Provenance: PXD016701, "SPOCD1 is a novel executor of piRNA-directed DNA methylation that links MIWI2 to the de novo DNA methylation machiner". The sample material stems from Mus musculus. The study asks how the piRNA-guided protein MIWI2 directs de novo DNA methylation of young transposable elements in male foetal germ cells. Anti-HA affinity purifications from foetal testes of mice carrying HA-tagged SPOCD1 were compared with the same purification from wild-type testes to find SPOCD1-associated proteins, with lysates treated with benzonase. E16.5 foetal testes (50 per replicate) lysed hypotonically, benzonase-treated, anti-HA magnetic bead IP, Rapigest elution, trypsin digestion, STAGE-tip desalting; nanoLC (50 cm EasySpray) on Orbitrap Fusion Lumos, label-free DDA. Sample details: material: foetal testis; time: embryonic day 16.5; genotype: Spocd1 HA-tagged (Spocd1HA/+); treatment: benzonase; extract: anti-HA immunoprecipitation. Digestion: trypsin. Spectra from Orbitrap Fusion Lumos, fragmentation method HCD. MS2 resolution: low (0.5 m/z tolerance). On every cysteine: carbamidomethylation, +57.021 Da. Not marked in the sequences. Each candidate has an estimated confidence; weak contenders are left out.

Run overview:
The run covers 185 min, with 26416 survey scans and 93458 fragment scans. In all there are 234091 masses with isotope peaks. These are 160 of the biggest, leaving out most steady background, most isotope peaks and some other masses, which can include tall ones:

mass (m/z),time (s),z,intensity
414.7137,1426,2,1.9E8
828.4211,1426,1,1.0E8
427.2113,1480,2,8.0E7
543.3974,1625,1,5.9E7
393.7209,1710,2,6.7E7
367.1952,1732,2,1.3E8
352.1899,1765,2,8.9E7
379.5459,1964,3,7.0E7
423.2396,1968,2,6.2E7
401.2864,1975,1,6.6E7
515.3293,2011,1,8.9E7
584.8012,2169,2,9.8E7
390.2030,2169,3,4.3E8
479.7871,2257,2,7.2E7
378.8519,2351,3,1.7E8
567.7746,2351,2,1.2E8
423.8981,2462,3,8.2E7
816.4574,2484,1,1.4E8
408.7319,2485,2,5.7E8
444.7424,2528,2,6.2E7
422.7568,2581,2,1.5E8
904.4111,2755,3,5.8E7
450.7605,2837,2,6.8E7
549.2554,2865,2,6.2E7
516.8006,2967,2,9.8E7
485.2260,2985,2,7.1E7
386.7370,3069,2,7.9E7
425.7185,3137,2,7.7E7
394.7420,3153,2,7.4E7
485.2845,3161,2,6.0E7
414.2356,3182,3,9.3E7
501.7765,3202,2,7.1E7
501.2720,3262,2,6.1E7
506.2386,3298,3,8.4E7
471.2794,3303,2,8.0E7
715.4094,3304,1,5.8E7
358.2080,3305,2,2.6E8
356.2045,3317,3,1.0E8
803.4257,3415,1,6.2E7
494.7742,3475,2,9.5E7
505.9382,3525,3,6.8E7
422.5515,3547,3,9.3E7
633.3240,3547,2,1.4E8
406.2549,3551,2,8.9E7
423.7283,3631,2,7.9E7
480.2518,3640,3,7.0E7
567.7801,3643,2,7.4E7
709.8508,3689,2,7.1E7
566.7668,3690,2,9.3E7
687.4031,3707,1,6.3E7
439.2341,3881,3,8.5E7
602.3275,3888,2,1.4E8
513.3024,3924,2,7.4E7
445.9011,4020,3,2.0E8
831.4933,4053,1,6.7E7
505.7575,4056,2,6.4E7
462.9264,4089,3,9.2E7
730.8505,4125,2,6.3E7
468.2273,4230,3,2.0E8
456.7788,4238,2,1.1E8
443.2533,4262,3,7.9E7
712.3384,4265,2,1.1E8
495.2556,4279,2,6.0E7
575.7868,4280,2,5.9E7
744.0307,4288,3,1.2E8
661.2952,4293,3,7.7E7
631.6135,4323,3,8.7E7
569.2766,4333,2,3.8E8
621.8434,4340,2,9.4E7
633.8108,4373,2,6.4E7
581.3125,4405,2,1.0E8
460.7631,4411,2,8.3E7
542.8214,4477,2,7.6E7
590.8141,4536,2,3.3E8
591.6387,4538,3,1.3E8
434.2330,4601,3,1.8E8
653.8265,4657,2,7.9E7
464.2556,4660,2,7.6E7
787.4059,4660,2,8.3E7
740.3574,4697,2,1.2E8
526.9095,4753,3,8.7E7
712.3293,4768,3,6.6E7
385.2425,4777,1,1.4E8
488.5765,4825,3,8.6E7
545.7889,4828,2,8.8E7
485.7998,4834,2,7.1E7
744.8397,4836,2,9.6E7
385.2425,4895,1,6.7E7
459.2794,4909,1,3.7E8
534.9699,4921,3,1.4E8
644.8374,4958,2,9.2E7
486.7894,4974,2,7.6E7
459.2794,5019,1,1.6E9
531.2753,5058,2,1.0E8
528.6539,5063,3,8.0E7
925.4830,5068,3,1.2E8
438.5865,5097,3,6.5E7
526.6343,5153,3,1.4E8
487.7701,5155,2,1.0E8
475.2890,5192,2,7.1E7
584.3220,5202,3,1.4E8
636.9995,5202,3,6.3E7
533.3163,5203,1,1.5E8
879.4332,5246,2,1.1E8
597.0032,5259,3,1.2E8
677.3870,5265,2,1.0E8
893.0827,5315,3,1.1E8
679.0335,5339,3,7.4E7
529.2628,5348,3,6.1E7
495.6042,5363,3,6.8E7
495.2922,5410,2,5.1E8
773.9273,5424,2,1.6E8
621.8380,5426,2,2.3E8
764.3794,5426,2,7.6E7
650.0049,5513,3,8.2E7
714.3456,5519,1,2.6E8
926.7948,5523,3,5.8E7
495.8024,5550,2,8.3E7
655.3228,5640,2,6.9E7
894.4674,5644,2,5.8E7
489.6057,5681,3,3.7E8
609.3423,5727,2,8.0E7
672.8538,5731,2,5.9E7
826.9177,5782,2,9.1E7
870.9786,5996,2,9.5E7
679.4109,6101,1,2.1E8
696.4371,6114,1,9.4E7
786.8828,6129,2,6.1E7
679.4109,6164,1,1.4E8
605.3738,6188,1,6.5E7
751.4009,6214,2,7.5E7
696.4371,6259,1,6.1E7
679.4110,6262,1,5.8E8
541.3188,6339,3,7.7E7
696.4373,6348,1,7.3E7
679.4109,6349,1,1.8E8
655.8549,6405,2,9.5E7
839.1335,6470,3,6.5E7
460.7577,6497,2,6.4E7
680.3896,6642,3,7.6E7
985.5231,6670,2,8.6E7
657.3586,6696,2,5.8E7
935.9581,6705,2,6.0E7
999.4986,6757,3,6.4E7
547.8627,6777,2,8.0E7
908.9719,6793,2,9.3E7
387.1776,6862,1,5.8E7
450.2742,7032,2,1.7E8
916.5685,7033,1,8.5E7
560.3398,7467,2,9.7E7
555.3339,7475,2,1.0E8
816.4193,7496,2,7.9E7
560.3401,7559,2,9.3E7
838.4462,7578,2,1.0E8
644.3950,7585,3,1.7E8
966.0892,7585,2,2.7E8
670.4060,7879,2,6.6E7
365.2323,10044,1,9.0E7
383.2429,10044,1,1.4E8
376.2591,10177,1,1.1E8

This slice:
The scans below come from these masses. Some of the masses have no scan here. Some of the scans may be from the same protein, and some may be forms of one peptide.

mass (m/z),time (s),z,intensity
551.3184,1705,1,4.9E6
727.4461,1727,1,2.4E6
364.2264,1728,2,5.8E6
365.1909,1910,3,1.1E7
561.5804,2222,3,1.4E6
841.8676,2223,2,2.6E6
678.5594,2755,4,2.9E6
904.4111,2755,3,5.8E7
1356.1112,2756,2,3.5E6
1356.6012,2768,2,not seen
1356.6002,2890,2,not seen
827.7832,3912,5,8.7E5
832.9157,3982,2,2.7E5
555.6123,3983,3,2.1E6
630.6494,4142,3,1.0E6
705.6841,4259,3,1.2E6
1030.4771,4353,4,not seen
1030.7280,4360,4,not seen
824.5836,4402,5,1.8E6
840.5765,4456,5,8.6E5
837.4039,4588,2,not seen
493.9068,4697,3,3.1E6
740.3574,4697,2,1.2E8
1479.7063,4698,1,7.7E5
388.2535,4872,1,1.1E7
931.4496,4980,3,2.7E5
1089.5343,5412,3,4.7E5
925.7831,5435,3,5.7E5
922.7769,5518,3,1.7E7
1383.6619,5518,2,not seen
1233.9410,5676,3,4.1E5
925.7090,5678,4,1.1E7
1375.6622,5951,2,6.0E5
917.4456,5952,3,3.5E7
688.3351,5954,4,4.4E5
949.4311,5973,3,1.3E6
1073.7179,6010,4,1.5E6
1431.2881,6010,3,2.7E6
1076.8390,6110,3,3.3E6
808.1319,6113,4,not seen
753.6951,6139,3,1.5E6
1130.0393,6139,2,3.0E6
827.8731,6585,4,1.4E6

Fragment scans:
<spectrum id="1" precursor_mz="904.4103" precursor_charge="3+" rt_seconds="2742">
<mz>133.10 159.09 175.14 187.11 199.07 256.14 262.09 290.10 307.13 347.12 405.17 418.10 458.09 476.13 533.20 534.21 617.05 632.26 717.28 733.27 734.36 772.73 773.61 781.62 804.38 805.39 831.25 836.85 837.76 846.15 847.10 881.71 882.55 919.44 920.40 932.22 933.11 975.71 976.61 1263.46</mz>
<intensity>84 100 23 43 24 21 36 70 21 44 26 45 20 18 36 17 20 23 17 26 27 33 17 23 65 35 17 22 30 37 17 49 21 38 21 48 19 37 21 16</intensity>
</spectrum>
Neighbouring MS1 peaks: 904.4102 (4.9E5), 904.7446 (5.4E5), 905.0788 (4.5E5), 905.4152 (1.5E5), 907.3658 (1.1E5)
First choice: SVCEQGTSTAEQNSGKQDATVQTER
Confidence: firm
Source protein: TP53-binding protein 1 (Tp53bp1, P70399)
Peak assignments: a2 (159.09), y1 (175.14), b2 (187.11), b3 (347.12), y3 (405.17), b4-18 (458.09), b4 (476.13), y4 (533.20), y4+i (534.21), y11^2 (617.05), y5 (632.26), y13^2 (717.28), y6 (733.27), a7 (734.36), y14^2 (781.62), y7 (804.38), y7+i (805.39), b8-18 (831.25), y15^2 (846.15), y16^2 (881.71), y8 (919.44), y8+i (920.40), y17^2 (932.22), y18^2 (975.71), y23^2 (1263.46)

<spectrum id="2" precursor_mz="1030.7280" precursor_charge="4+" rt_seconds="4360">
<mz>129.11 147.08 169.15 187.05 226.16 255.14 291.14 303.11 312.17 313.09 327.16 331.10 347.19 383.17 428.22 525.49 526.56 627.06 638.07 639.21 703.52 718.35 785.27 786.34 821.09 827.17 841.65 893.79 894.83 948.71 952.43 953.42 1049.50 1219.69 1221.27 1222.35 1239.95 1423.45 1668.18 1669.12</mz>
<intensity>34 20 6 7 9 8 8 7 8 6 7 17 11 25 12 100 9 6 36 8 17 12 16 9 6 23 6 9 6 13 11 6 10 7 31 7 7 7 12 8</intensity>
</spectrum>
First choice: GSGEKPASAPVDDTESLHSQGEEEFEMPQPPHGHVLHR at M+1
Confidence: good
Source protein: TP53-binding protein 1 (Tp53bp1, P70399)
Peak assignments: a4 (303.11), y2 (312.17), b4 (331.10), y7^2 (428.22), y9^2 (525.49), y11^2 (638.07), y12^2 (703.52), y6 (718.35), b9 (785.27), b9+i (786.34), y14^2 (841.65), y23^3 (893.79), y8 (952.43), y9 (1049.50), b24^2 (1219.69), y33^3 (1221.27), y21^2 (1239.95), y29^2 (1668.18)

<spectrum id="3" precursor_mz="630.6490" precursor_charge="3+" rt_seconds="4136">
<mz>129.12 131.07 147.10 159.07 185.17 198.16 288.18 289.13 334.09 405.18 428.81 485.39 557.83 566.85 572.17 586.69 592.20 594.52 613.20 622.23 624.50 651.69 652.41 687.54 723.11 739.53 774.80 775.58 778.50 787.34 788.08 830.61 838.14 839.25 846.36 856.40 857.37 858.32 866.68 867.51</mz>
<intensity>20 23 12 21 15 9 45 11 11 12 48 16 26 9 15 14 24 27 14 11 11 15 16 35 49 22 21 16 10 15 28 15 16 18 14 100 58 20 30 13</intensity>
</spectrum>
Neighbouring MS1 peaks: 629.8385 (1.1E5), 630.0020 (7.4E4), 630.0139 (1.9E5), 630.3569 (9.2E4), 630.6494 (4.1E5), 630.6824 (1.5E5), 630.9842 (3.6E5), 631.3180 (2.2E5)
First choice: ASGTEAADFALPSSR[Methyl]GGPGK
Confidence: good
Source protein: TP53-binding protein 1 (Tp53bp1, P70399)
Peak assignments: y1-18 (129.12), a2 (131.07), y1 (147.10), b2 (159.07), b3-18 (198.16), y9^2 (428.81), y10^2 (485.39), y12^2 (594.52), y14^2 (687.54), y15^2 (723.11), y16^2 (787.34), y17^2 (838.14), y9 (856.40), y9+i (857.37), y18^2 (866.68)

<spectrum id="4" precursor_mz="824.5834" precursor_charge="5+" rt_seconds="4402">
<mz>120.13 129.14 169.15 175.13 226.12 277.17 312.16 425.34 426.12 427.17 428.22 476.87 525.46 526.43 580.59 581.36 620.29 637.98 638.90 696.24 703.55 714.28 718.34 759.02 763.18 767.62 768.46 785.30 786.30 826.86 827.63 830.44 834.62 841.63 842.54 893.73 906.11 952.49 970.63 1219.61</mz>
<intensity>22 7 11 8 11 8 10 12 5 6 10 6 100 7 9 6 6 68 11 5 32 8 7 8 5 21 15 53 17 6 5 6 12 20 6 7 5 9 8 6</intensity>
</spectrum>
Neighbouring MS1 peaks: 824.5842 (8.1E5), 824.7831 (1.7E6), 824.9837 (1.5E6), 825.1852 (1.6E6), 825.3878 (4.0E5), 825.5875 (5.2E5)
First choice: GSGEKPASAPVDDTESLHSQGEEEFEMPQPPHGHVLHR
Confidence: good
Source protein: TP53-binding protein 1 (Tp53bp1, P70399)
Peak assignments: imm(F) (120.13), y1 (175.13), y2 (312.16), y3 (425.34), y7^2 (428.22), y8^2 (476.87), y9^2 (525.46), y11^2 (637.98), b8-18 (696.24), y12^2 (703.55), b8 (714.28), y6 (718.34), b9 (785.30), b9+i (786.30), y21^3 (826.86), y14^2 (841.63), y23^3 (893.73), y15^2 (906.11), y8 (952.49), y16^2 (970.63), b24^2 (1219.61)

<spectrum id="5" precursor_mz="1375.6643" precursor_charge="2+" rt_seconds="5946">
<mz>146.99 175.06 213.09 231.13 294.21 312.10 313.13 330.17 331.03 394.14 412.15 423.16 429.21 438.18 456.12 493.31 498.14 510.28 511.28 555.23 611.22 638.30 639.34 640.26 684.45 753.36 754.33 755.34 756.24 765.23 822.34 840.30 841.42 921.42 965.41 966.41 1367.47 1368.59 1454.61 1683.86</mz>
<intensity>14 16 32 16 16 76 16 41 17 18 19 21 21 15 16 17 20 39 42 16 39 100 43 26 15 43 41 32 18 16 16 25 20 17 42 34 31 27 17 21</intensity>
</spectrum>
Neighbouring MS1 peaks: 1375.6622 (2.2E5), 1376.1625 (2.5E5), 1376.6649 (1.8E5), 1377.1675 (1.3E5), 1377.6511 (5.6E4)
First choice: ETVVSGPLGVEDISPSMSPDDKSFTR
Confidence: firm
Source protein: TP53-binding protein 1 (Tp53bp1, P70399)
Peak assignments: y1 (175.06), b2-18 (213.09), b2 (231.13), b3-18 (312.10), b3 (330.17), b4-17 (412.15), y3 (423.16), b4 (429.21), b5-18 (498.14), y4 (510.28), b6-18 (555.23), y5 (638.30), y5+i (639.34), y6 (753.36), b8-18 (765.23), b9-18 (822.34), b9 (840.30), b10-18 (921.42), y8 (965.41), y12 (1367.47), y12+i (1368.59), y13 (1454.61)

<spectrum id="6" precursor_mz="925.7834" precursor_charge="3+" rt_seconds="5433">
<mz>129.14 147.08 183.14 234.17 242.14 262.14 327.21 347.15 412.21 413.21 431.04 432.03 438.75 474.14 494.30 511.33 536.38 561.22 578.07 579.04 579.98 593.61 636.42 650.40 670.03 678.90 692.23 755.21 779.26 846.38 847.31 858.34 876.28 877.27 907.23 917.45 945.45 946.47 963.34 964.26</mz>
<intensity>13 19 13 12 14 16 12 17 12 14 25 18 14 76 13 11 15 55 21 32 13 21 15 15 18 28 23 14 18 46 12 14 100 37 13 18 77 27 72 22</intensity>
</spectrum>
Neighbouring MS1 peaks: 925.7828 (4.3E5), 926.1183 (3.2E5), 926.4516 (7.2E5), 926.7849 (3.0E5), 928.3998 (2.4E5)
First choice: TTGTRETVVSGPLGVEDISPSMSPDDK
Confidence: firm
Source protein: TP53-binding protein 1 (Tp53bp1, P70399)
Peak assignments: y1-18 (129.14), y1 (147.08), b3-18 (242.14), y2 (262.14), y8^2 (438.75), y4 (474.14), y5 (561.22), b13^2 (650.40), b14-18^2 (670.03), b14^2 (678.90), y6 (692.23), y7 (779.26), b8 (846.38), b8+i (847.31), y8-18 or y25^3 (858.34), y8 (876.28), y8+i (877.27), a9 (917.45), b9 (945.45), b9+i (946.47), y9 (963.34), y9+i (964.26)

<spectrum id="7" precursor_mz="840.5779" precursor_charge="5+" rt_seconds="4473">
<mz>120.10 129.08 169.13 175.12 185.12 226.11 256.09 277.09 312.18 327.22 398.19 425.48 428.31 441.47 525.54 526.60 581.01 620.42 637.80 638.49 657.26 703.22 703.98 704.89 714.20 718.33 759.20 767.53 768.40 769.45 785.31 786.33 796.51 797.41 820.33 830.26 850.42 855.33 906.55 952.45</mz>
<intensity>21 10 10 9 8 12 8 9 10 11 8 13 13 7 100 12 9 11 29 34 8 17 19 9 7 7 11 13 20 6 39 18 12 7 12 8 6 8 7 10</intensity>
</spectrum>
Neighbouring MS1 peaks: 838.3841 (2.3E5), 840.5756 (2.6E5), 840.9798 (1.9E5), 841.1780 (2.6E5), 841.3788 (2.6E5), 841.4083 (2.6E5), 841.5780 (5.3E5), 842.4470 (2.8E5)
First choice: GSGEKPASAPVDDTESLHS[Phospho]QGEEEFEMPQPPHGHVLHR
Confidence: speculative
Runners-up: GSGEKPASAPVDDTES[Phospho]LHSQGEEEFEMPQPPHGHVLHR, speculative; GSGEKPASAPVDDT[Phospho]ESLHSQGEEEFEMPQPPHGHVLHR, speculative
Source protein: TP53-binding protein 1 (Tp53bp1, P70399), if the peptide is right
Peak assignments (best match): imm(F) (120.10), y1 (175.12), y2 (312.18), y3 (425.48), y7^2 (428.31), y9^2 (525.54), y11^2 (637.80), b14^2 (657.26), b8 (714.20), y6 (718.33), b9 (785.31), b9+i (786.33), y7 (855.33), y8 (952.45)

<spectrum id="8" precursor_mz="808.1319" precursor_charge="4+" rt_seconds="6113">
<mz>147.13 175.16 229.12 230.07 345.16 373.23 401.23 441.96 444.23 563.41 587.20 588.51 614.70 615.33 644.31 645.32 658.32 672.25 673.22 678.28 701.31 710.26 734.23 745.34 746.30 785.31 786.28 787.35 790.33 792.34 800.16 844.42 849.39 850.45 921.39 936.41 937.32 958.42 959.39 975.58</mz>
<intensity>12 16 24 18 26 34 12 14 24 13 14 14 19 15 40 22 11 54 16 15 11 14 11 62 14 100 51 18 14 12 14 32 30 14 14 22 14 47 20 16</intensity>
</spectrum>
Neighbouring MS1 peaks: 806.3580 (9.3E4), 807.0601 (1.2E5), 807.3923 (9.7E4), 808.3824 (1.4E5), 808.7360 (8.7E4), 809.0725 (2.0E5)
First choice: RSDSPEIPFQAATGSSDGLDSSSSGNSFVGLR at M+1
Confidence: good
Source protein: TP53-binding protein 1 (Tp53bp1, P70399)
Peak assignments: y1 (175.16), y3 (345.16), b8^2 (441.96), y4 (444.23), b11^2 (614.70), b6 (672.25), b6+i (673.22), y6 (678.28), b13^2 (701.31), b7 (785.31), b7+i (786.28), y16-18^2 (790.33), y7 (792.34), y8 (849.39), y8+i (850.45), y9 (936.41), y9+i (937.32)

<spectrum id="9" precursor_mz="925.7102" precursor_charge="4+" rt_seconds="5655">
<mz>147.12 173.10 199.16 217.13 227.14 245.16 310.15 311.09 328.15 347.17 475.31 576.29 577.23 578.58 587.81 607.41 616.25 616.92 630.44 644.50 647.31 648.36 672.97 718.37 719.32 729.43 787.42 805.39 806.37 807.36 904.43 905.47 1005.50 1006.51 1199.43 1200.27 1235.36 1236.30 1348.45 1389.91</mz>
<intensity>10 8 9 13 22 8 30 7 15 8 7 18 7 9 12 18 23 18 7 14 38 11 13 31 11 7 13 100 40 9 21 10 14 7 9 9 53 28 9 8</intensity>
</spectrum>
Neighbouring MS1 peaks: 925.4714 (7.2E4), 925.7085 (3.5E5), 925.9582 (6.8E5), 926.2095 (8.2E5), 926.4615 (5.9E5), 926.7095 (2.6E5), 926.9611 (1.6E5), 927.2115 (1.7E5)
First choice: MLMDRPTQSNIGIQTVDHSLCAPETVSAATQTVK
Confidence: good
Source protein: TP53-binding protein 1 (Tp53bp1, P70399)
Peak assignments: y1 (147.12), a2 (217.13), b2-18 (227.14), b2 (245.16), y3 (347.17), y4 (475.31), y5 (576.29), y5+i (577.23), b10^2 (587.81), y12^2 (616.25), y6-17 (630.44), b11^2 (644.50), y6 or b5 (647.31), b12^2 (672.97), y7 (718.37), y7+i (719.32), b13^2 (729.43), y8-18 (787.42), y8 (805.39), y8+i (806.37), y9 (904.43), y9+i (905.47), y10 (1005.50), y10+i (1006.51), b21^2 (1199.43), b22^2 (1235.36), b24^2 (1348.45)

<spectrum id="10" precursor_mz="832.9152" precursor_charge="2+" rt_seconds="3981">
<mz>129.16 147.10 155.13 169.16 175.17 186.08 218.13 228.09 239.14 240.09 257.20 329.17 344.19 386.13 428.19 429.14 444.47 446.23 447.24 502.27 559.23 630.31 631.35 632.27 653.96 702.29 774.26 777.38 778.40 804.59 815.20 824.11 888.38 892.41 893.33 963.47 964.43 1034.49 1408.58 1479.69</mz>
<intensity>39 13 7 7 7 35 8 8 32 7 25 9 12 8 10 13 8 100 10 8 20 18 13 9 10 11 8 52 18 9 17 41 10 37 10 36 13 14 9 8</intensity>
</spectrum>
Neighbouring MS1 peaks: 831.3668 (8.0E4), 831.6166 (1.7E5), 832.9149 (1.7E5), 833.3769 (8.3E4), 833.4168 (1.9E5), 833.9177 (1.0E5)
First choice: GKASGTEAADFALPSSR
Confidence: firm
Source protein: TP53-binding protein 1 (Tp53bp1, P70399)
Peak assignments: b2-17 (169.16), y1 (175.17), b2 (186.08), b3-18 (239.14), b3 (257.20), b4 (344.19), y4-18 (428.19), y4-17 (429.14), y4 (446.23), y4+i (447.24), b6 (502.27), y5 (559.23), y6 (630.31), b8 (702.29), y7 (777.38), y7+i (778.40), y16^2 (804.59), p-18^2 (824.11), b10 (888.38), y8 (892.41), y8+i (893.33), y9 (963.47), y9+i (964.43), y10 (1034.49), y14 (1408.58), y15 (1479.69)

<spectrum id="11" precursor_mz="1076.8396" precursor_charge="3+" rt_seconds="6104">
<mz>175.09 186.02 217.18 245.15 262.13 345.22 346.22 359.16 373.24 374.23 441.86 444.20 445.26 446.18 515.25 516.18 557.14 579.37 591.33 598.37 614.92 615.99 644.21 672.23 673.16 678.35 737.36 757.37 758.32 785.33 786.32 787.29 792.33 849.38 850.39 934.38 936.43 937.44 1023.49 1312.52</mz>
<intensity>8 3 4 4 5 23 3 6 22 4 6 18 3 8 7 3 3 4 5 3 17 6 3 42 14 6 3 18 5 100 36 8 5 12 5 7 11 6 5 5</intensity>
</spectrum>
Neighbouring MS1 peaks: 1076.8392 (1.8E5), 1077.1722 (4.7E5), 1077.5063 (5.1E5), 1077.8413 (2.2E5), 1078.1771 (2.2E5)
First choice: RSDSPEIPFQAATGSSDGLDSSSSGNSFVGLR
Confidence: firm
Source protein: TP53-binding protein 1 (Tp53bp1, P70399)
Peak assignments: y1 (175.09), y3 (345.22), b3 (359.16), b8^2 (441.86), y4 (444.20), y4+i (445.26), b4 (446.18), b10^2 (579.37), y5 (591.33), b11^2 (614.92), a6 (644.21), b6 (672.23), b6+i (673.16), y6 (678.35), a7 (757.37), b7 (785.33), b7+i (786.32), y7 (792.33), y8 (849.38), y8+i (850.39), y9 (936.43), y9+i (937.44), y10 (1023.49), y13 (1312.52)

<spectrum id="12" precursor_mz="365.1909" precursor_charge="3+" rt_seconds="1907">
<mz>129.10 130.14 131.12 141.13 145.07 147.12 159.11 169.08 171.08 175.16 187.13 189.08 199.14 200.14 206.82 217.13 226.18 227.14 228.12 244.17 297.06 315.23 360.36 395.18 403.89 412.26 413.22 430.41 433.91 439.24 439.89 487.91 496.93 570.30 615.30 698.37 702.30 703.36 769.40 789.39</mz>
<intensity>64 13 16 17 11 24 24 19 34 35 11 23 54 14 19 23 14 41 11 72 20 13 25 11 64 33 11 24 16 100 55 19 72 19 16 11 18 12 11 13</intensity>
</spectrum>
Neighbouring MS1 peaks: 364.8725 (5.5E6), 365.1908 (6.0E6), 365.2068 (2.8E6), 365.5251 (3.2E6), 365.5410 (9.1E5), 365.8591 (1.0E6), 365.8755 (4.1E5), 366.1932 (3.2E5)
First choice: TDASSSTLRR
Confidence: firm
Source protein: TP53-binding protein 1 (Tp53bp1, P70399)
Peak assignments: y1 (175.16), a2 (189.08), b2-18 (199.14), b2 (217.13), y6^2 (360.36), y7^2 (403.89), y8-18^2 (430.41), y8^2 (439.24), y9-18^2 (487.91), y9^2 (496.93)

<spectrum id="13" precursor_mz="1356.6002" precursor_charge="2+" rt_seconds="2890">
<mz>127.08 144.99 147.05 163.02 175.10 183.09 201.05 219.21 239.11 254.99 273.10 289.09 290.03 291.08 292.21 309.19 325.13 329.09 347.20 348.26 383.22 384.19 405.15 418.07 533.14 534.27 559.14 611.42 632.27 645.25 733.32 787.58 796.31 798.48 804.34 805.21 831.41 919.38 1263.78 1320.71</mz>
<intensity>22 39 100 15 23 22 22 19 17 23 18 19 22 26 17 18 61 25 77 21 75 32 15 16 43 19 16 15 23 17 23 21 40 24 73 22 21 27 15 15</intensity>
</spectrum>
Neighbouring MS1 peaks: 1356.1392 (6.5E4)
Compared with scan 1, the neutral mass is about 0.98 Da heavier. Recurring here: that scan's y1, y3, y4, y5, y6, y7, y8 and y23^2.
First choice: SVCEQGTSTAEQNSGKQ[Deamidated]DATVQTER
Confidence: tentative
Runners-up: SVCEQGTSTAEQN[Deamidated]SGKQDATVQTER, speculative; SVCEQGTSTAEQ[Deamidated]NSGKQDATVQTER, speculative; SVCEQ[Deamidated]GTSTAEQNSGKQDATVQTER, speculative
Source protein: TP53-binding protein 1 (Tp53bp1, P70399)
Peak assignments (best match): y1 (175.10), b3-18 (329.09), b3 (347.20), y3 (405.15), y4 (533.14), y4+i (534.27), y5 (632.27), y6 (733.32), y7 (804.34), y7+i (805.21), b8-18 (831.41), y8 (919.38), y23^2 (1263.78), y12 (1320.71)

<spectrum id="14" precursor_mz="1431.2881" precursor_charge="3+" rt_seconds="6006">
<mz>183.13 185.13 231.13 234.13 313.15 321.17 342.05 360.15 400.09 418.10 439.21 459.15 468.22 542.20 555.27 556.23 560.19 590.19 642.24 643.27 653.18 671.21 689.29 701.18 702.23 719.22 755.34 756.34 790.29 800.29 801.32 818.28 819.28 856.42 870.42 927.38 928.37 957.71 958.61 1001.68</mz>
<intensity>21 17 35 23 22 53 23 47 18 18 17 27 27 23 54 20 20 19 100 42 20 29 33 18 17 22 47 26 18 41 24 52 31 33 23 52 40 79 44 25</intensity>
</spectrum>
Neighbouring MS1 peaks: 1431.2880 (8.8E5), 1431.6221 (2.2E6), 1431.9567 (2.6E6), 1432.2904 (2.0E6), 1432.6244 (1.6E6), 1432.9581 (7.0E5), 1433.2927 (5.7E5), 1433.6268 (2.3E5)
First choice: VTEETEEPIVECQECETEVSPSQTGGSSGDLGDISSFSSK
Confidence: good
Source protein: TP53-binding protein 1 (Tp53bp1, P70399)
Peak assignments: b2-18 (183.13), y2 (234.13), y3 (321.17), b4 (459.15), y4 (468.22), b5-18 (542.20), y5 (555.27), y5+i (556.23), b5 (560.19), y6 (642.24), y6+i (643.27), b6-18 (671.21), b6 (689.29), y7 (755.34), y7+i (756.34), a7 (790.29), b7-18 (800.29), b7-18+i (801.32), b7 (818.28), b7+i (819.28), y8 (870.42), y9 (927.38), y20^2 (957.71)

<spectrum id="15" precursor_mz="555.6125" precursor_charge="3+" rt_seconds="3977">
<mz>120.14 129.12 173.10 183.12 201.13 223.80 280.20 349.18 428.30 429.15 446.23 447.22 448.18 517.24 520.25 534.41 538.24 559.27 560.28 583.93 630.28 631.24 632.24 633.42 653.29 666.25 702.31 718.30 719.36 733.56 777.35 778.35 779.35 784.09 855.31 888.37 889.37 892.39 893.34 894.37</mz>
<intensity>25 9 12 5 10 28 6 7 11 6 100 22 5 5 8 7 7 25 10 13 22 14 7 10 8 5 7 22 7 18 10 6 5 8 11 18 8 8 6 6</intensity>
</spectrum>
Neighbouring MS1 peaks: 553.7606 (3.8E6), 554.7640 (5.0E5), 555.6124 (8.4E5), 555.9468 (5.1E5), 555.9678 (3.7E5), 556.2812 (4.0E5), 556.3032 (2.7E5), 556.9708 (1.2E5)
The same neutral mass as scan 10, at another charge and at about the same time. The peaks in common include scan 10's b10, y4, y5, y6, y7 and y8.
First choice: GKASGTEAADFALPSSR
Confidence: firm
Source protein: TP53-binding protein 1 (Tp53bp1, P70399)
Peak assignments: b3^2 (129.12), b5^2 (201.13), y4^2 (223.80), y5^2 (280.20), y3 (349.18), y4 (446.23), y4+i (447.22), y5 (559.27), y5+i (560.28), y6 (630.28), y7 (777.35), y7+i (778.35), b10 (888.37), b10+i (889.37), y8 (892.39), y8+i (893.34)

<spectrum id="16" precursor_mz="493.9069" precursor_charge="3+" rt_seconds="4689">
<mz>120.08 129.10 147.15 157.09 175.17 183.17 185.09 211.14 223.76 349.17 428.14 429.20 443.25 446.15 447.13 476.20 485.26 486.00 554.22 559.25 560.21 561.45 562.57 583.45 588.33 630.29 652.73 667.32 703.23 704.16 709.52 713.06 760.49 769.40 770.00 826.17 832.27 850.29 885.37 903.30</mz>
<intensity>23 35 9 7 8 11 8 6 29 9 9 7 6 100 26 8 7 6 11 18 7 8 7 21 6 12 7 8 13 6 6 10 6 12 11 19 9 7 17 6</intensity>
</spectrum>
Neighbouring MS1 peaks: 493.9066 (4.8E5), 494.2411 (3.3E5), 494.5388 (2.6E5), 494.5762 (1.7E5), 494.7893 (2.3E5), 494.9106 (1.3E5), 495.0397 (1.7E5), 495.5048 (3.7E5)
Compared with scan 15, the neutral mass is about 185.12 Da lighter. The peaks in common include that scan's y3, y5 and y6. Moved by the same mass: that scan's b10 to 703.23 (b8 here).
First choice: ASGTEAADFALPSSR
Confidence: firm
Source protein: TP53-binding protein 1 (Tp53bp1, P70399)
Peak assignments: imm(F) (120.08), y1-18 (157.09), y1 or y3^2 (175.17), y4^2 or b5^2 (223.76), y3 (349.17), b5-18 or y4-18 (428.14), y4 or b5 (446.15), y5 (559.25), y5+i (560.21), b7 (588.33), y6 (630.29), b8 (703.23), b8+i (704.16), b9-18 (832.27), b9 (850.29), b10-18 (903.30)

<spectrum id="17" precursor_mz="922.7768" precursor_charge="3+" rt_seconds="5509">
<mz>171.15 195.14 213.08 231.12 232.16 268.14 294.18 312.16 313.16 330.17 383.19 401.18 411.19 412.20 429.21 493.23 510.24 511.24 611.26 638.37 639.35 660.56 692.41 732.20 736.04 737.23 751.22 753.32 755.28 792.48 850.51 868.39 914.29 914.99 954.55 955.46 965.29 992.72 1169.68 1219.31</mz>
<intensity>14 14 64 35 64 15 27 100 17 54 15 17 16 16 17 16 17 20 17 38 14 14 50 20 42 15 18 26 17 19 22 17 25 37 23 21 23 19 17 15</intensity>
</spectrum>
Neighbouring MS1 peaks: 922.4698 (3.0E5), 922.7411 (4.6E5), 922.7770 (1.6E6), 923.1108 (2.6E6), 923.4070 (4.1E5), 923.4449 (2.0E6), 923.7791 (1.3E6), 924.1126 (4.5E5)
Against scan 5, this peptide measures about 15.99 Da heavier. Recurring here: that scan's b2, b3, b4, y4, y5 and y6.
First choice: ETVVSGPLGVEDISPSM[Oxidation]SPDDKSFTR
Confidence: firm
Source protein: TP53-binding protein 1 (Tp53bp1, P70399)
Peak assignments: b2-18 (213.08), b2 (231.12), b3-18 (312.16), b3 (330.17), a4 (401.18), b4-18 (411.19), b4 (429.21), y4-17 (493.23), y4 (510.24), y5 (638.37), y5+i (639.35), b14^2 (692.41), y20^3 or b15-18^2 (732.20), y13^2 (736.04), y21^3 (751.22), y6 (753.32), y14^2 (792.48), y7 (868.39), y16^2 (914.29), y18^2 (992.72), y22^2 (1169.68), y23^2 (1219.31)

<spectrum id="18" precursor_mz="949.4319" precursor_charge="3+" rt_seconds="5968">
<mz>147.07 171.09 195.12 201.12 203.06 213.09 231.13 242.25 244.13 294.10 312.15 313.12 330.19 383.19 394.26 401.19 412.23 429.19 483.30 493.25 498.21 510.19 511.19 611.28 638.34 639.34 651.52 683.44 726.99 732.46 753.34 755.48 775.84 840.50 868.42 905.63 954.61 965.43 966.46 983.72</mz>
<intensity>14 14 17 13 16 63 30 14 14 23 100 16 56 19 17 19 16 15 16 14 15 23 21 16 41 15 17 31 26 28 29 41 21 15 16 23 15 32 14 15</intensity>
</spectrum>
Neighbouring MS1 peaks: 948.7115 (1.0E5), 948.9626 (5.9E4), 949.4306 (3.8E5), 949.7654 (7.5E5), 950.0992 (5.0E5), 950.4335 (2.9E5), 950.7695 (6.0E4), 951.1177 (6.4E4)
Against scan 17, this peptide measures about 79.97 Da heavier. Recurring here: scan 17's b2, b3, b4, y4, y5, y6 and y7. Moved by the same mass, divided by the ion's charge: that scan's y13^2 to 775.84, y16^2 to 954.61.
First choice: ETVVSGPLGVEDISPSM[Oxidation]S[Phospho]PDDKSFTR
Confidence: tentative
Runners-up: ETVVSGPLGVEDIS[Phospho]PSM[Oxidation]SPDDKSFTR, speculative; ETVVSGPLGVEDISPS[Phospho]M[Oxidation]SPDDKSFTR, speculative; ETVVSGPLGVEDISP[Oxidation]SMS[Phospho]PDDKSFTR, speculative
Source protein: TP53-binding protein 1 (Tp53bp1, P70399)
Peak assignments (best match): a2 (203.06), b2-18 (213.09), b2 (231.13), b3-18 (312.15), b3 (330.19), a4 (401.19), b4 (429.19), y8^2 (483.30), y4-17 (493.25), b5-18 (498.21), y4 (510.19), y5 (638.34), y5+i (639.34), b14-18^2 or y12-98^2 (683.44), y6 (753.34), y13^2 (775.84), b9 (840.50), y7 (868.42), y16-98^2 (905.63), y16^2 (954.61), y8 (965.43), y8+i (966.46), y18-98^2 (983.72)

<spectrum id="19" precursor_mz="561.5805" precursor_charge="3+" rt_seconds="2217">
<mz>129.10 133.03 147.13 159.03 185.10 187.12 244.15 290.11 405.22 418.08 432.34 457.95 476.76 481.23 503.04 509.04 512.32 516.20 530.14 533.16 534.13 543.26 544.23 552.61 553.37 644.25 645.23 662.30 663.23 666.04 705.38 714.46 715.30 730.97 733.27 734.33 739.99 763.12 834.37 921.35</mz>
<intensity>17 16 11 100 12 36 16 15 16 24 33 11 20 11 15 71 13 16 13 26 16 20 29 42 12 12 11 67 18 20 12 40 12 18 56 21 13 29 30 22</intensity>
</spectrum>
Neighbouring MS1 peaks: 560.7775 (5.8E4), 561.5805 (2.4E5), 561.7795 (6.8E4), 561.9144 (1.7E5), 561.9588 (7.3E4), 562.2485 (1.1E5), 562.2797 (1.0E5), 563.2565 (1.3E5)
First choice: SVCEQGTSTAEQNSGK
Confidence: firm
Source protein: TP53-binding protein 1 (Tp53bp1, P70399)
Peak assignments: y1-18 (129.10), y1 (147.13), a2 (159.03), b2 (187.12), y4 (405.22), y8^2 (418.08), y5-17 (516.20), y5 (533.16), y6-18 or b6-17 (644.25), y6 (662.30), y6+i (663.23), y7 (733.27), y7+i (734.33), y8 (834.37), y9 (921.35)

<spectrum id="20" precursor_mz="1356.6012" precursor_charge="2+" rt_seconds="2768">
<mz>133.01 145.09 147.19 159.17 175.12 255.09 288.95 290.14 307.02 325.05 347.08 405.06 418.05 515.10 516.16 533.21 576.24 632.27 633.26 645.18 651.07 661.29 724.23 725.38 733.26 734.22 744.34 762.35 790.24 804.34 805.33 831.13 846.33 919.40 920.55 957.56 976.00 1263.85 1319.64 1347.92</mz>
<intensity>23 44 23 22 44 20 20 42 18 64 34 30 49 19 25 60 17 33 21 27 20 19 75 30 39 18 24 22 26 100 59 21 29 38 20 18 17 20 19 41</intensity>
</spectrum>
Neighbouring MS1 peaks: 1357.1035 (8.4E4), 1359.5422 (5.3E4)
Relative to scan 1, this peptide measures about 0.98 Da heavier. The peaks in common include that scan's y4, y5, y6, y7, y8, y15^2, y18^2 and y23^2.
First choice: SVCEQGTSTAEQN[Deamidated]SGKQDATVQTER
Confidence: fair
Runners-up: SVCEQGTSTAEQ[Deamidated]NSGKQDATVQTER, speculative
Source protein: TP53-binding protein 1 (Tp53bp1, P70399)
Peak assignments (best match): a2 (159.17), y1 (175.12), b3 (347.08), y3 (405.06), y4-17 (516.16), y4 (533.21), a5 (576.24), y5 (632.27), b6 (661.29), y6 (733.26), b7-18 (744.34), b7 (762.35), y7 (804.34), y7+i (805.33), b8-18 (831.13), y15^2 (846.33), y8 (919.40), y8+i (920.55), y18^2 (976.00), y23^2 (1263.85), y12 (1319.64), p-18^2 (1347.92)

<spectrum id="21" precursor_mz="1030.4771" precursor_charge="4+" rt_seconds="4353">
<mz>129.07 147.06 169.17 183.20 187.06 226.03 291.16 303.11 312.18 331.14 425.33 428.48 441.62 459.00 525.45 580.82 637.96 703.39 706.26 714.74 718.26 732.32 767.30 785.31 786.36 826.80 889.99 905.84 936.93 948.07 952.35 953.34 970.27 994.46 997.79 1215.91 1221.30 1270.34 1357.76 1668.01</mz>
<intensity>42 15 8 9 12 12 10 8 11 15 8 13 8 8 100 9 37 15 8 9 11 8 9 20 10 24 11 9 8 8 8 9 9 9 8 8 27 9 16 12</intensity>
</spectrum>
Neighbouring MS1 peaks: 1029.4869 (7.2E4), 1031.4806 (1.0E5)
Same neutral mass as scan 4, at another charge. Recurring here: scan 4's y3, y6, y7^2, y8, y9^2, y11^2, y12^2 and y21^3.
First choice: GSGEKPASAPVDDTESLHSQGEEEFEMPQPPHGHVLHR
Confidence: firm
Source protein: TP53-binding protein 1 (Tp53bp1, P70399)
Peak assignments: a4 (303.11), y2 (312.18), b4 (331.14), y3 (425.33), y7^2 (428.48), b10^2 (441.62), b5 (459.00), y9^2 (525.45), y11^2 (637.96), y12^2 (703.39), y6 (718.26), b9-18 (767.30), b9 (785.31), b9+i (786.36), y21^3 (826.80), b18^2 (889.99), y15^2 or b26^3 (905.84), y24^3 (936.93), y8 (952.35), y25^3 or y16^2 (970.27), b20^2 (997.79), y33^3 (1221.30), b36^3 (1270.34), b26^2 (1357.76), y29^2 (1668.01)

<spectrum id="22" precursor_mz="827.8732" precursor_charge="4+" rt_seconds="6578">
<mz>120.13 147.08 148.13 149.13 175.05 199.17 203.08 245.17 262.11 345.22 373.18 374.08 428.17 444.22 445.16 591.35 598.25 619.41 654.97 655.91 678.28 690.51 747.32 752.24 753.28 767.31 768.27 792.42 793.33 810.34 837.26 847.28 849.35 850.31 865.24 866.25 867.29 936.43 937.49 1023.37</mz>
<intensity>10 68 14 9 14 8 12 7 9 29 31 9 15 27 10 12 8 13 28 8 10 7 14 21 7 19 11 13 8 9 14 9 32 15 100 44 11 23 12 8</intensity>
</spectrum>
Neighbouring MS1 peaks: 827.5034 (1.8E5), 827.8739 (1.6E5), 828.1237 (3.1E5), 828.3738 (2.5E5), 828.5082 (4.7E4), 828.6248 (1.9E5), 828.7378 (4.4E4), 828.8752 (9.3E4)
Relative to scan 11, this peptide measures about 79.97 Da heavier. Shared peaks include that scan's y3, y4, y5, y6, y7, y8, y9 and y10. Shifted by that mass, divided by the ion's charge: that scan's b6 to 752.24, b7 to 865.24, b10^2 to 619.41, b11^2 to 654.97.
First choice: RSDS[Phospho]PEIPFQAATGSSDGLDSSSSGNSFVGLR
Confidence: fair
Runners-up: RS[Phospho]DSPEIPFQAATGSSDGLDSSSSGNSFVGLR, speculative
Source protein: TP53-binding protein 1 (Tp53bp1, P70399)
Peak assignments (best match): imm(F) (120.13), y1 (175.05), y3 (345.22), b4-98 (428.17), y4 (444.22), y4+i (445.16), y5 (591.35), b10^2 (619.41), b11^2 (654.97), y6 (678.28), b12^2 (690.51), b6 (752.24), b6+i (753.28), b7-98 (767.31), b7-98+i (768.27), y7 (792.42), y7+i (793.33), a7 (837.26), b7-18 or b16-18^2 (847.28), y8 (849.35), y8+i (850.31), b7 (865.24), b7+i (866.25), y9 (936.43), y9+i (937.49), y10 (1023.37)

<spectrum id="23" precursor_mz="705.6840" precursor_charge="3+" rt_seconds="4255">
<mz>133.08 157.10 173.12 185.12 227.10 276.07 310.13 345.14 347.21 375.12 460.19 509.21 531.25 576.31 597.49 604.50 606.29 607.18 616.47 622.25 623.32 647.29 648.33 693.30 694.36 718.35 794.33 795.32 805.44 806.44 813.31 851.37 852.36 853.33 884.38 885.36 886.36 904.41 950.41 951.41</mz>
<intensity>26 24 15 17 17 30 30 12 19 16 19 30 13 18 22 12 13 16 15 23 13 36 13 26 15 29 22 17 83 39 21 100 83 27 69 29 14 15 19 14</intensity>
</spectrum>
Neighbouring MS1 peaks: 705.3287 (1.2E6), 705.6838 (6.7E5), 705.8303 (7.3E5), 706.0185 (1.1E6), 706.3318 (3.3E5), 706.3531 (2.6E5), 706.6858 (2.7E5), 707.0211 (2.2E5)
Relative to scan 9, this peptide measures about 1584.78 Da lighter. Shared peaks include that scan's y3, y5, y7, y8, y9 and y12^2.
First choice: TVDHSLCAPETVSAATQTVK
Confidence: good
Source protein: TP53-binding protein 1 (Tp53bp1, P70399)
Peak assignments: a2 (173.12), b4^2 (227.10), y3 (347.21), y5 (576.31), b11-18^2 (597.49), b11^2 (606.29), y12^2 (616.47), y6 (647.29), y6+i (648.33), y7 (718.35), y8 (805.44), y8+i (806.44), b7 (813.31), b8 (884.38), b8+i (885.36), y9 (904.41)

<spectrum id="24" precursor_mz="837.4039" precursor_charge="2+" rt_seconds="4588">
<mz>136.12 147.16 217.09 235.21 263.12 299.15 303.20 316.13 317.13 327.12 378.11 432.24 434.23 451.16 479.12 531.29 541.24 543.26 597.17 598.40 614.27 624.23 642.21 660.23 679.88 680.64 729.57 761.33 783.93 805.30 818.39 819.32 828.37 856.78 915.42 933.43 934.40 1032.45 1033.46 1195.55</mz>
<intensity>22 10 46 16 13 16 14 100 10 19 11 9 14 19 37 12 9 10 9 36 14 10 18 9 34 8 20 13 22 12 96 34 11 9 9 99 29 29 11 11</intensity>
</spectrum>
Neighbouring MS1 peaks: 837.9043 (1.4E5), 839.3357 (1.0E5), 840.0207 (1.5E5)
First choice: TDVYYVDGTEVERK
Confidence: firm
Source protein: TP53-binding protein 1 (Tp53bp1, P70399)
Peak assignments: imm(Y) (136.12), y1 (147.16), b2 (217.09), y2 (303.20), b3 (316.13), y3 (432.24), a4 (451.16), b4 (479.12), y4 (531.29), y10^2 (598.40), a5 (614.27), b5-18 (624.23), b5 (642.21), y5 (660.23), y11^2 (679.88), y12^2 (729.57), y6 (761.33), y7 (818.39), y7+i (819.32), y8-18 (915.42), y8 (933.43), y8+i (934.40), y9 (1032.45), y9+i (1033.46), y10 (1195.55)

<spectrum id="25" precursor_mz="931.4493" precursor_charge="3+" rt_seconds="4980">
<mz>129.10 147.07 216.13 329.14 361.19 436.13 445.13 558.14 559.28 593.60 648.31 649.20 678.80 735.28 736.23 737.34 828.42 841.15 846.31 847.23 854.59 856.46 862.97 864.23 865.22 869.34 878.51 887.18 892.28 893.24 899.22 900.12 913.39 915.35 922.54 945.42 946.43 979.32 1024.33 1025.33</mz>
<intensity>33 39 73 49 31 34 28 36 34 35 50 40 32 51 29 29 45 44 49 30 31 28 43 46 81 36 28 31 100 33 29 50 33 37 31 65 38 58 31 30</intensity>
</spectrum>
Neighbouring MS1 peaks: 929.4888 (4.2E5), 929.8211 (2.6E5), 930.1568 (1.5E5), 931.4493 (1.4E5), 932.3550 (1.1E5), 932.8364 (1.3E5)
First choice: TTGTRETVVSGPLGVEDISPSM[Oxidation]SPDDK at M+1
Confidence: fair
Runners-up: TTGTRETVVSGPLGVEDISPSMSP[Oxidation]DDK at M+1, speculative
Source protein: TP53-binding protein 1 (Tp53bp1, P70399)
Peak assignments (best match): y1 (147.07), b4 (361.19), b14^2 (678.80), b8 (846.31), b8+i (847.23), y8 (892.28), y8+i (893.24), b9 (945.42), b9+i (946.43), y9 (979.32)

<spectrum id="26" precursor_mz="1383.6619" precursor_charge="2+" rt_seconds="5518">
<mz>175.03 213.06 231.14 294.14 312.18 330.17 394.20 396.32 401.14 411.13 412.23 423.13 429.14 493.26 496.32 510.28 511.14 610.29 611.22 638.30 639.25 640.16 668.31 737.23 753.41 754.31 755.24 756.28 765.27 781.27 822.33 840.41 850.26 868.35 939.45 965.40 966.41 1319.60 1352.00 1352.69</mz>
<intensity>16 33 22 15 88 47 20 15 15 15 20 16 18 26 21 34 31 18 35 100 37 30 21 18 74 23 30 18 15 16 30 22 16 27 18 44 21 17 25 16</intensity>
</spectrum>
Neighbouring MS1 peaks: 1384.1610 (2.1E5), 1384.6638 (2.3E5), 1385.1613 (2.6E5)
The same neutral mass as scan 17, at another charge and at about the same time. Recurring here: that scan's b2, b3, b4, y4, y5, y6 and y7.
First choice: ETVVSGPLGVEDISPSM[Oxidation]SPDDKSFTR
Confidence: firm
Source protein: TP53-binding protein 1 (Tp53bp1, P70399)
Peak assignments: y1 (175.03), b2-18 (213.06), b2 (231.14), b3-18 (312.18), b3 (330.17), a4 (401.14), b4-18 (411.13), b4-17 (412.23), y3 (423.13), b4 (429.14), y4-17 (493.26), y4 (510.28), y5 (638.30), y5+i (639.25), y6 (753.41), y6+i (754.31), b8-18 (765.27), b9-18 (822.33), b9 (840.41), y7 (868.35), b10 (939.45), y8 (965.40), y8+i (966.41), y25^2 (1319.60)

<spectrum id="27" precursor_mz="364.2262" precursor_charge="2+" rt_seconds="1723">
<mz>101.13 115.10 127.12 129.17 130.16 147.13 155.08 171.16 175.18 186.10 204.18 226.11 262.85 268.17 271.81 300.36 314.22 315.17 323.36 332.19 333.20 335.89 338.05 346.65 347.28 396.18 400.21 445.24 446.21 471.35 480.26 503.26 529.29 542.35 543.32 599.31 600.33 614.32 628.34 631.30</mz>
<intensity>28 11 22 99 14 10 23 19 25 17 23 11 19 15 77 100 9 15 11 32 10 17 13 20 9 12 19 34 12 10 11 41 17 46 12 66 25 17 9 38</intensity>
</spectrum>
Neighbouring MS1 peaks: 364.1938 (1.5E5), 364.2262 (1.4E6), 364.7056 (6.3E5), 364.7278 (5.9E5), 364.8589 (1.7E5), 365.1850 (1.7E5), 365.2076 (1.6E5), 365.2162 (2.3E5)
First choice: GAGPLKGK
Confidence: firm
Source protein: TP53-binding protein 1 (Tp53bp1, P70399)
Peak assignments: a2 (101.13), b2 or y1-18 (129.17), y1 (147.13), b3 (186.10), y2 (204.18), y5^2 (271.81), y6^2 (300.36), y3-18 (314.22), y3-17 (315.17), y3 (332.19), y7^2 (335.89), b5 (396.18), y4 (445.24), y4+i (446.21), y5 (542.35), y5+i (543.32), y6 (599.31), y6+i (600.33)

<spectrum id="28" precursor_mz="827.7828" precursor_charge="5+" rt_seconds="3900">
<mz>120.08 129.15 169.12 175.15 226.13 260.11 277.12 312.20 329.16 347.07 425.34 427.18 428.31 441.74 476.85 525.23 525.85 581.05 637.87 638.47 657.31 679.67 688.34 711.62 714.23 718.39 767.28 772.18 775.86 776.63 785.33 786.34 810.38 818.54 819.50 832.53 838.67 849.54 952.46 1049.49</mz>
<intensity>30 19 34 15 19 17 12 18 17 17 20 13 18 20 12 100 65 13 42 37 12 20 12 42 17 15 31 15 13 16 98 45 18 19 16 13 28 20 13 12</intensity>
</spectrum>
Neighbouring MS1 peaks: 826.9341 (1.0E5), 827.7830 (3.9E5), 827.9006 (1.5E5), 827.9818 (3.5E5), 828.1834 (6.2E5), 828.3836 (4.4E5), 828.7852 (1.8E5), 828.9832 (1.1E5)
Compared with scan 4, this peptide measures about 16.00 Da heavier. Shared peaks include scan 4's y2, y3, y6, y7^2, y8, y8^2, y9^2 and y11^2. Shifted by that mass, divided by the ion's charge: scan 4's y12^2 to 711.62, y14^2 to 849.54.
First choice: GSGEKPASAPVDDTESLHSQGEEEFEM[Oxidation]PQPPHGHVLHR
Confidence: good
Source protein: TP53-binding protein 1 (Tp53bp1, P70399)
Peak assignments: imm(F) (120.08), y1 (175.15), y2 (312.20), y3 (425.34), y7^2 (428.31), b10^2 (441.74), y8^2 (476.85), y9^2 (525.23), y11^2 (637.87), y12^2 (711.62), b8 (714.23), y6 (718.39), b9-18 (767.28), y13^2 (775.86), b9 (785.33), b9+i (786.34), y14^2 (849.54), y8 (952.46), y9 (1049.49)

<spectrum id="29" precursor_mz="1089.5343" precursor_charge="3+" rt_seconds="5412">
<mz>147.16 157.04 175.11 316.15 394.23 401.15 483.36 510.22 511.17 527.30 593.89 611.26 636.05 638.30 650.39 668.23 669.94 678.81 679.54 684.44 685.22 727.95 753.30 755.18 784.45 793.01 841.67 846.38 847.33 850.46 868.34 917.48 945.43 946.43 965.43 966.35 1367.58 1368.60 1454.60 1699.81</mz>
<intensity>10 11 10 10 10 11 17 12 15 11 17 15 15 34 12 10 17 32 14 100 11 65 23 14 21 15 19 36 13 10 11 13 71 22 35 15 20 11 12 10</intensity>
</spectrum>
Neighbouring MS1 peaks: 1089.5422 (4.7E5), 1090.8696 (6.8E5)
Against scan 6, the neutral mass is about 491.25 Da heavier. The peaks in common include that scan's b8, b9, b13^2 and b14^2. Moved by the same mass, divided by the ion's charge: scan 6's y1 to 638.30 (y5 here), y2 to 753.30 (y6 here), y4 to 965.43 (y8 here), y8 to 1367.58 (y12 here), y8^2 to 684.44 (y12^2 here).
First choice: TTGTRETVVSGPLGVEDISPSMSPDDKSFTR
Confidence: firm
Source protein: TP53-binding protein 1 (Tp53bp1, P70399)
Peak assignments: y1-18 (157.04), y1 (175.11), y8^2 (483.36), y4 (510.22), b12^2 (593.89), y11^2 (636.05), y5 (638.30), b13^2 (650.39), b14-18^2 (669.94), b14^2 (678.81), y12^2 (684.44), y13^2 (727.95), y6 (753.30), b16^2 (793.01), b17-18^2 or y15^2 (841.67), b8 (846.38), b8+i (847.33), b17^2 (850.46), y7 (868.34), a9 or y26^3 (917.48), b9 (945.43), b9+i (946.43), y8 (965.43), y8+i (966.35), y12 (1367.58), y12+i (1368.60), y13 (1454.60), b17 (1699.81)

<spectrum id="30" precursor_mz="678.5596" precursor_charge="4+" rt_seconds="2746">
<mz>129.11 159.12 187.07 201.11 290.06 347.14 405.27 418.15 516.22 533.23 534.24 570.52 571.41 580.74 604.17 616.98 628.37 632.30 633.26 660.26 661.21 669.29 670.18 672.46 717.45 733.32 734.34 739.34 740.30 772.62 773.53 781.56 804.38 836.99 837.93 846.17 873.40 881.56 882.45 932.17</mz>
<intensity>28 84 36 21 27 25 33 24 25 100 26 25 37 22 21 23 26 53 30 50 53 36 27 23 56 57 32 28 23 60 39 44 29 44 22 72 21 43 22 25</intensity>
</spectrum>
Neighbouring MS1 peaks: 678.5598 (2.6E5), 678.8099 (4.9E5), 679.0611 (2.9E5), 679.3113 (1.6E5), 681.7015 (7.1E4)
The same neutral mass as scan 1, at another charge and at about the same time. The peaks in common include that scan's y6, y7, y11^2, y13^2, y14^2, y15^2, y16^2 and y17^2.
First choice: SVCEQGTSTAEQNSGKQDATVQTER
Confidence: firm
Source protein: TP53-binding protein 1 (Tp53bp1, P70399)
Peak assignments: a2 (159.12), b2 (187.07), b3 (347.14), y3 (405.27), y4-17 (516.22), y4 (533.23), y4+i (534.24), b5 (604.17), y11^2 (616.98), y5 (632.30), y12^2 (660.26), b6 (661.21), y13^2 (717.45), y6 (733.32), y6+i (734.34), y14^2 (781.56), y7 (804.38), y15^2 (846.17), y16^2 (881.56), y17^2 (932.17)

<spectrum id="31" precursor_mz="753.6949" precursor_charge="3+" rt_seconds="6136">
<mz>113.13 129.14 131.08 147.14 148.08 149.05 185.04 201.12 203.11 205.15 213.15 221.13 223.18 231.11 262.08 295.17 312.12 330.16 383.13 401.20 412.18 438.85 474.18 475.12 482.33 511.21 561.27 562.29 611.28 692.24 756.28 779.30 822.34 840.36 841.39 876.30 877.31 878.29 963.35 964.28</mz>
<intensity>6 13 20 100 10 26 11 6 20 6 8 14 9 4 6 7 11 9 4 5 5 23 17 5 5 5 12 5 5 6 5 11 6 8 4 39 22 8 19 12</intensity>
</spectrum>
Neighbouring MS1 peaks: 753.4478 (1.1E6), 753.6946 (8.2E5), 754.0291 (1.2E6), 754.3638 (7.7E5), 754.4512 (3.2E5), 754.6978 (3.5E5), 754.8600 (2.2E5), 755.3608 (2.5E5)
Relative to scan 5, this peptide measures about 491.25 Da lighter. Shared peaks include scan 5's b2, b3 and b9. Moved by the same mass: scan 5's y5 to 147.14 (y1 here), y6 to 262.08 (y2 here), y8 to 474.18 (y4 here), y12 to 876.30 (y8 here), y13 to 963.35 (y9 here).
First choice: ETVVSGPLGVEDISPSMSPDDK
Confidence: firm
Source protein: TP53-binding protein 1 (Tp53bp1, P70399)
Peak assignments: y1-18 (129.14), y1 (147.14), a2 (203.11), b2 (231.11), y2 (262.08), b3-18 (312.12), b3 (330.16), a4 (401.20), y8^2 (438.85), y4 (474.18), y4+i (475.12), y9^2 (482.33), y5 (561.27), y5+i (562.29), y6 (692.24), y7 (779.30), b9-18 (822.34), b9 (840.36), b9+i (841.39), y8 (876.30), y8+i (877.31), y9 (963.35), y9+i (964.28)

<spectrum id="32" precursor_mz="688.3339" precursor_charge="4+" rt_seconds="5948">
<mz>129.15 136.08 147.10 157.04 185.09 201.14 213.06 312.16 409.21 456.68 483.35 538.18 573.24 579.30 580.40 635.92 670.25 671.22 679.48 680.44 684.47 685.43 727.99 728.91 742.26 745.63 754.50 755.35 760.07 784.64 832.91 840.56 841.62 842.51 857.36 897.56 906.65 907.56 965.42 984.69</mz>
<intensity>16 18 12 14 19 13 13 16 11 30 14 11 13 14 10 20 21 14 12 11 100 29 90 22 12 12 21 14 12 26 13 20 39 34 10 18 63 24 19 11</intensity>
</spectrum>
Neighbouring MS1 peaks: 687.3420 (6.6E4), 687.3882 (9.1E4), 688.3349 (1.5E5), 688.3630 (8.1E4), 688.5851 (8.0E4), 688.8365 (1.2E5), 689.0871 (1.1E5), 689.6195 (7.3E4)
Against scan 17, the neutral mass is about 16.00 Da lighter. Moved by the same mass, divided by the ion's charge: scan 17's y13^2 to 727.99, y16^2 to 906.65, y18^2 to 984.69.
First choice: ETVVSGPLGVEDISPSMSPDDKSFTR
Confidence: firm
Source protein: TP53-binding protein 1 (Tp53bp1, P70399)
Peak assignments: y1-18 (157.04), b2-18 (213.06), b3-18 (312.16), y8^2 (483.35), b6 (573.24), y11^2 (635.92), b7 (670.25), y13^2 (727.99), b16^2 or y14^2 (784.64), y16-18^2 (897.56), y16^2 (906.65), y8 (965.42), y18^2 (984.69)

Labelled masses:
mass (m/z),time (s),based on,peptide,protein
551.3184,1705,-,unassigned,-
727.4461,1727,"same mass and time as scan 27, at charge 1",GAGPLKGK,Tp53bp1
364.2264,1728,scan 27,GAGPLKGK,Tp53bp1
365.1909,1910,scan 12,TDASSSTLRR,Tp53bp1
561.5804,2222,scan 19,SVCEQGTSTAEQNSGK,Tp53bp1
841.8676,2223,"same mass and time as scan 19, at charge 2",SVCEQGTSTAEQNSGK,Tp53bp1
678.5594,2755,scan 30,SVCEQGTSTAEQNSGKQDATVQTER,Tp53bp1
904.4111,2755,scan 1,SVCEQGTSTAEQNSGKQDATVQTER,Tp53bp1
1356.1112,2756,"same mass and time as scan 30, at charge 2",SVCEQGTSTAEQNSGKQDATVQTER,Tp53bp1
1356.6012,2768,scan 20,SVCEQGTSTAEQN[Deamidated]SGKQDATVQTER (site uncertain),Tp53bp1
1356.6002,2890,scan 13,SVCEQGTSTAEQNSGKQ[Deamidated]DATVQTER (site uncertain),Tp53bp1
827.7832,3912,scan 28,GSGEKPASAPVDDTESLHSQGEEEFEM[Oxidation]PQPPHGHVLHR,Tp53bp1
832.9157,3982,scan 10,GKASGTEAADFALPSSR,Tp53bp1
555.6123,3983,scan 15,GKASGTEAADFALPSSR,Tp53bp1
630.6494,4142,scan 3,ASGTEAADFALPSSR[Methyl]GGPGK,Tp53bp1
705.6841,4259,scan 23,TVDHSLCAPETVSAATQTVK,Tp53bp1
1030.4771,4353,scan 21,GSGEKPASAPVDDTESLHSQGEEEFEMPQPPHGHVLHR,Tp53bp1
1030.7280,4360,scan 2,GSGEKPASAPVDDTESLHSQGEEEFEMPQPPHGHVLHR at M+1,Tp53bp1
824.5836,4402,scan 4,GSGEKPASAPVDDTESLHSQGEEEFEMPQPPHGHVLHR,Tp53bp1
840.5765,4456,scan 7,GSGEKPASAPVDDTESLHS[Phospho]QGEEEFEMPQPPHGHVLHR (only a guess),"Tp53bp1, if the peptide is right"
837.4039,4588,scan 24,TDVYYVDGTEVERK,Tp53bp1
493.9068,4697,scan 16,ASGTEAADFALPSSR,Tp53bp1
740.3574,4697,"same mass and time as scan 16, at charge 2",ASGTEAADFALPSSR,Tp53bp1
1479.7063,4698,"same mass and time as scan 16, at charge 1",ASGTEAADFALPSSR,Tp53bp1
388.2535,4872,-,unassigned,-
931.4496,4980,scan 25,TTGTRETVVSGPLGVEDISPSM[Oxidation]SPDDK at M+1 (site uncertain),Tp53bp1
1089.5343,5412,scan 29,TTGTRETVVSGPLGVEDISPSMSPDDKSFTR,Tp53bp1
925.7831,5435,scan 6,TTGTRETVVSGPLGVEDISPSMSPDDK,Tp53bp1
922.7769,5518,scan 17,ETVVSGPLGVEDISPSM[Oxidation]SPDDKSFTR,Tp53bp1
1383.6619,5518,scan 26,ETVVSGPLGVEDISPSM[Oxidation]SPDDKSFTR,Tp53bp1
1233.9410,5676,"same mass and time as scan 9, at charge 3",MLMDRPTQSNIGIQTVDHSLCAPETVSAATQTVK,Tp53bp1
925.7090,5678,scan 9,MLMDRPTQSNIGIQTVDHSLCAPETVSAATQTVK,Tp53bp1
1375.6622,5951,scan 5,ETVVSGPLGVEDISPSMSPDDKSFTR,Tp53bp1
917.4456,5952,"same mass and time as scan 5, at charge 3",ETVVSGPLGVEDISPSMSPDDKSFTR,Tp53bp1
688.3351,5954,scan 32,ETVVSGPLGVEDISPSMSPDDKSFTR,Tp53bp1
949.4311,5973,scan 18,ETVVSGPLGVEDISPSM[Oxidation]S[Phospho]PDDKSFTR (site uncertain),Tp53bp1
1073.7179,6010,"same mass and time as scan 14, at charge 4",VTEETEEPIVECQECETEVSPSQTGGSSGDLGDISSFSSK,Tp53bp1
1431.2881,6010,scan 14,VTEETEEPIVECQECETEVSPSQTGGSSGDLGDISSFSSK,Tp53bp1
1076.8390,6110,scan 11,RSDSPEIPFQAATGSSDGLDSSSSGNSFVGLR,Tp53bp1
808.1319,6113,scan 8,RSDSPEIPFQAATGSSDGLDSSSSGNSFVGLR at M+1,Tp53bp1
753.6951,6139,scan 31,ETVVSGPLGVEDISPSMSPDDK,Tp53bp1
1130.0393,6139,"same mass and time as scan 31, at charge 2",ETVVSGPLGVEDISPSMSPDDK,Tp53bp1
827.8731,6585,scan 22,RSDS[Phospho]PEIPFQAATGSSDGLDSSSSGNSFVGLR (site uncertain),Tp53bp1

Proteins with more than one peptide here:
- Scans 1, 2, 3, 4, 5, 6, 8, 9, 10, 11, 12, 13, 14, 15, 16, 17, 18, 19, 20, 21, 22, 23, 24, 25, 26, 27, 28, 29, 30, 31 and 32: 17 peptides of TP53-binding protein 1 (Tp53bp1, P70399). These scans cover residues 1139-1235, 1252-1305, 1330-1357, 1405-1435 and 1447-1487 of its 1969 residues. Scan 7 may belong here too.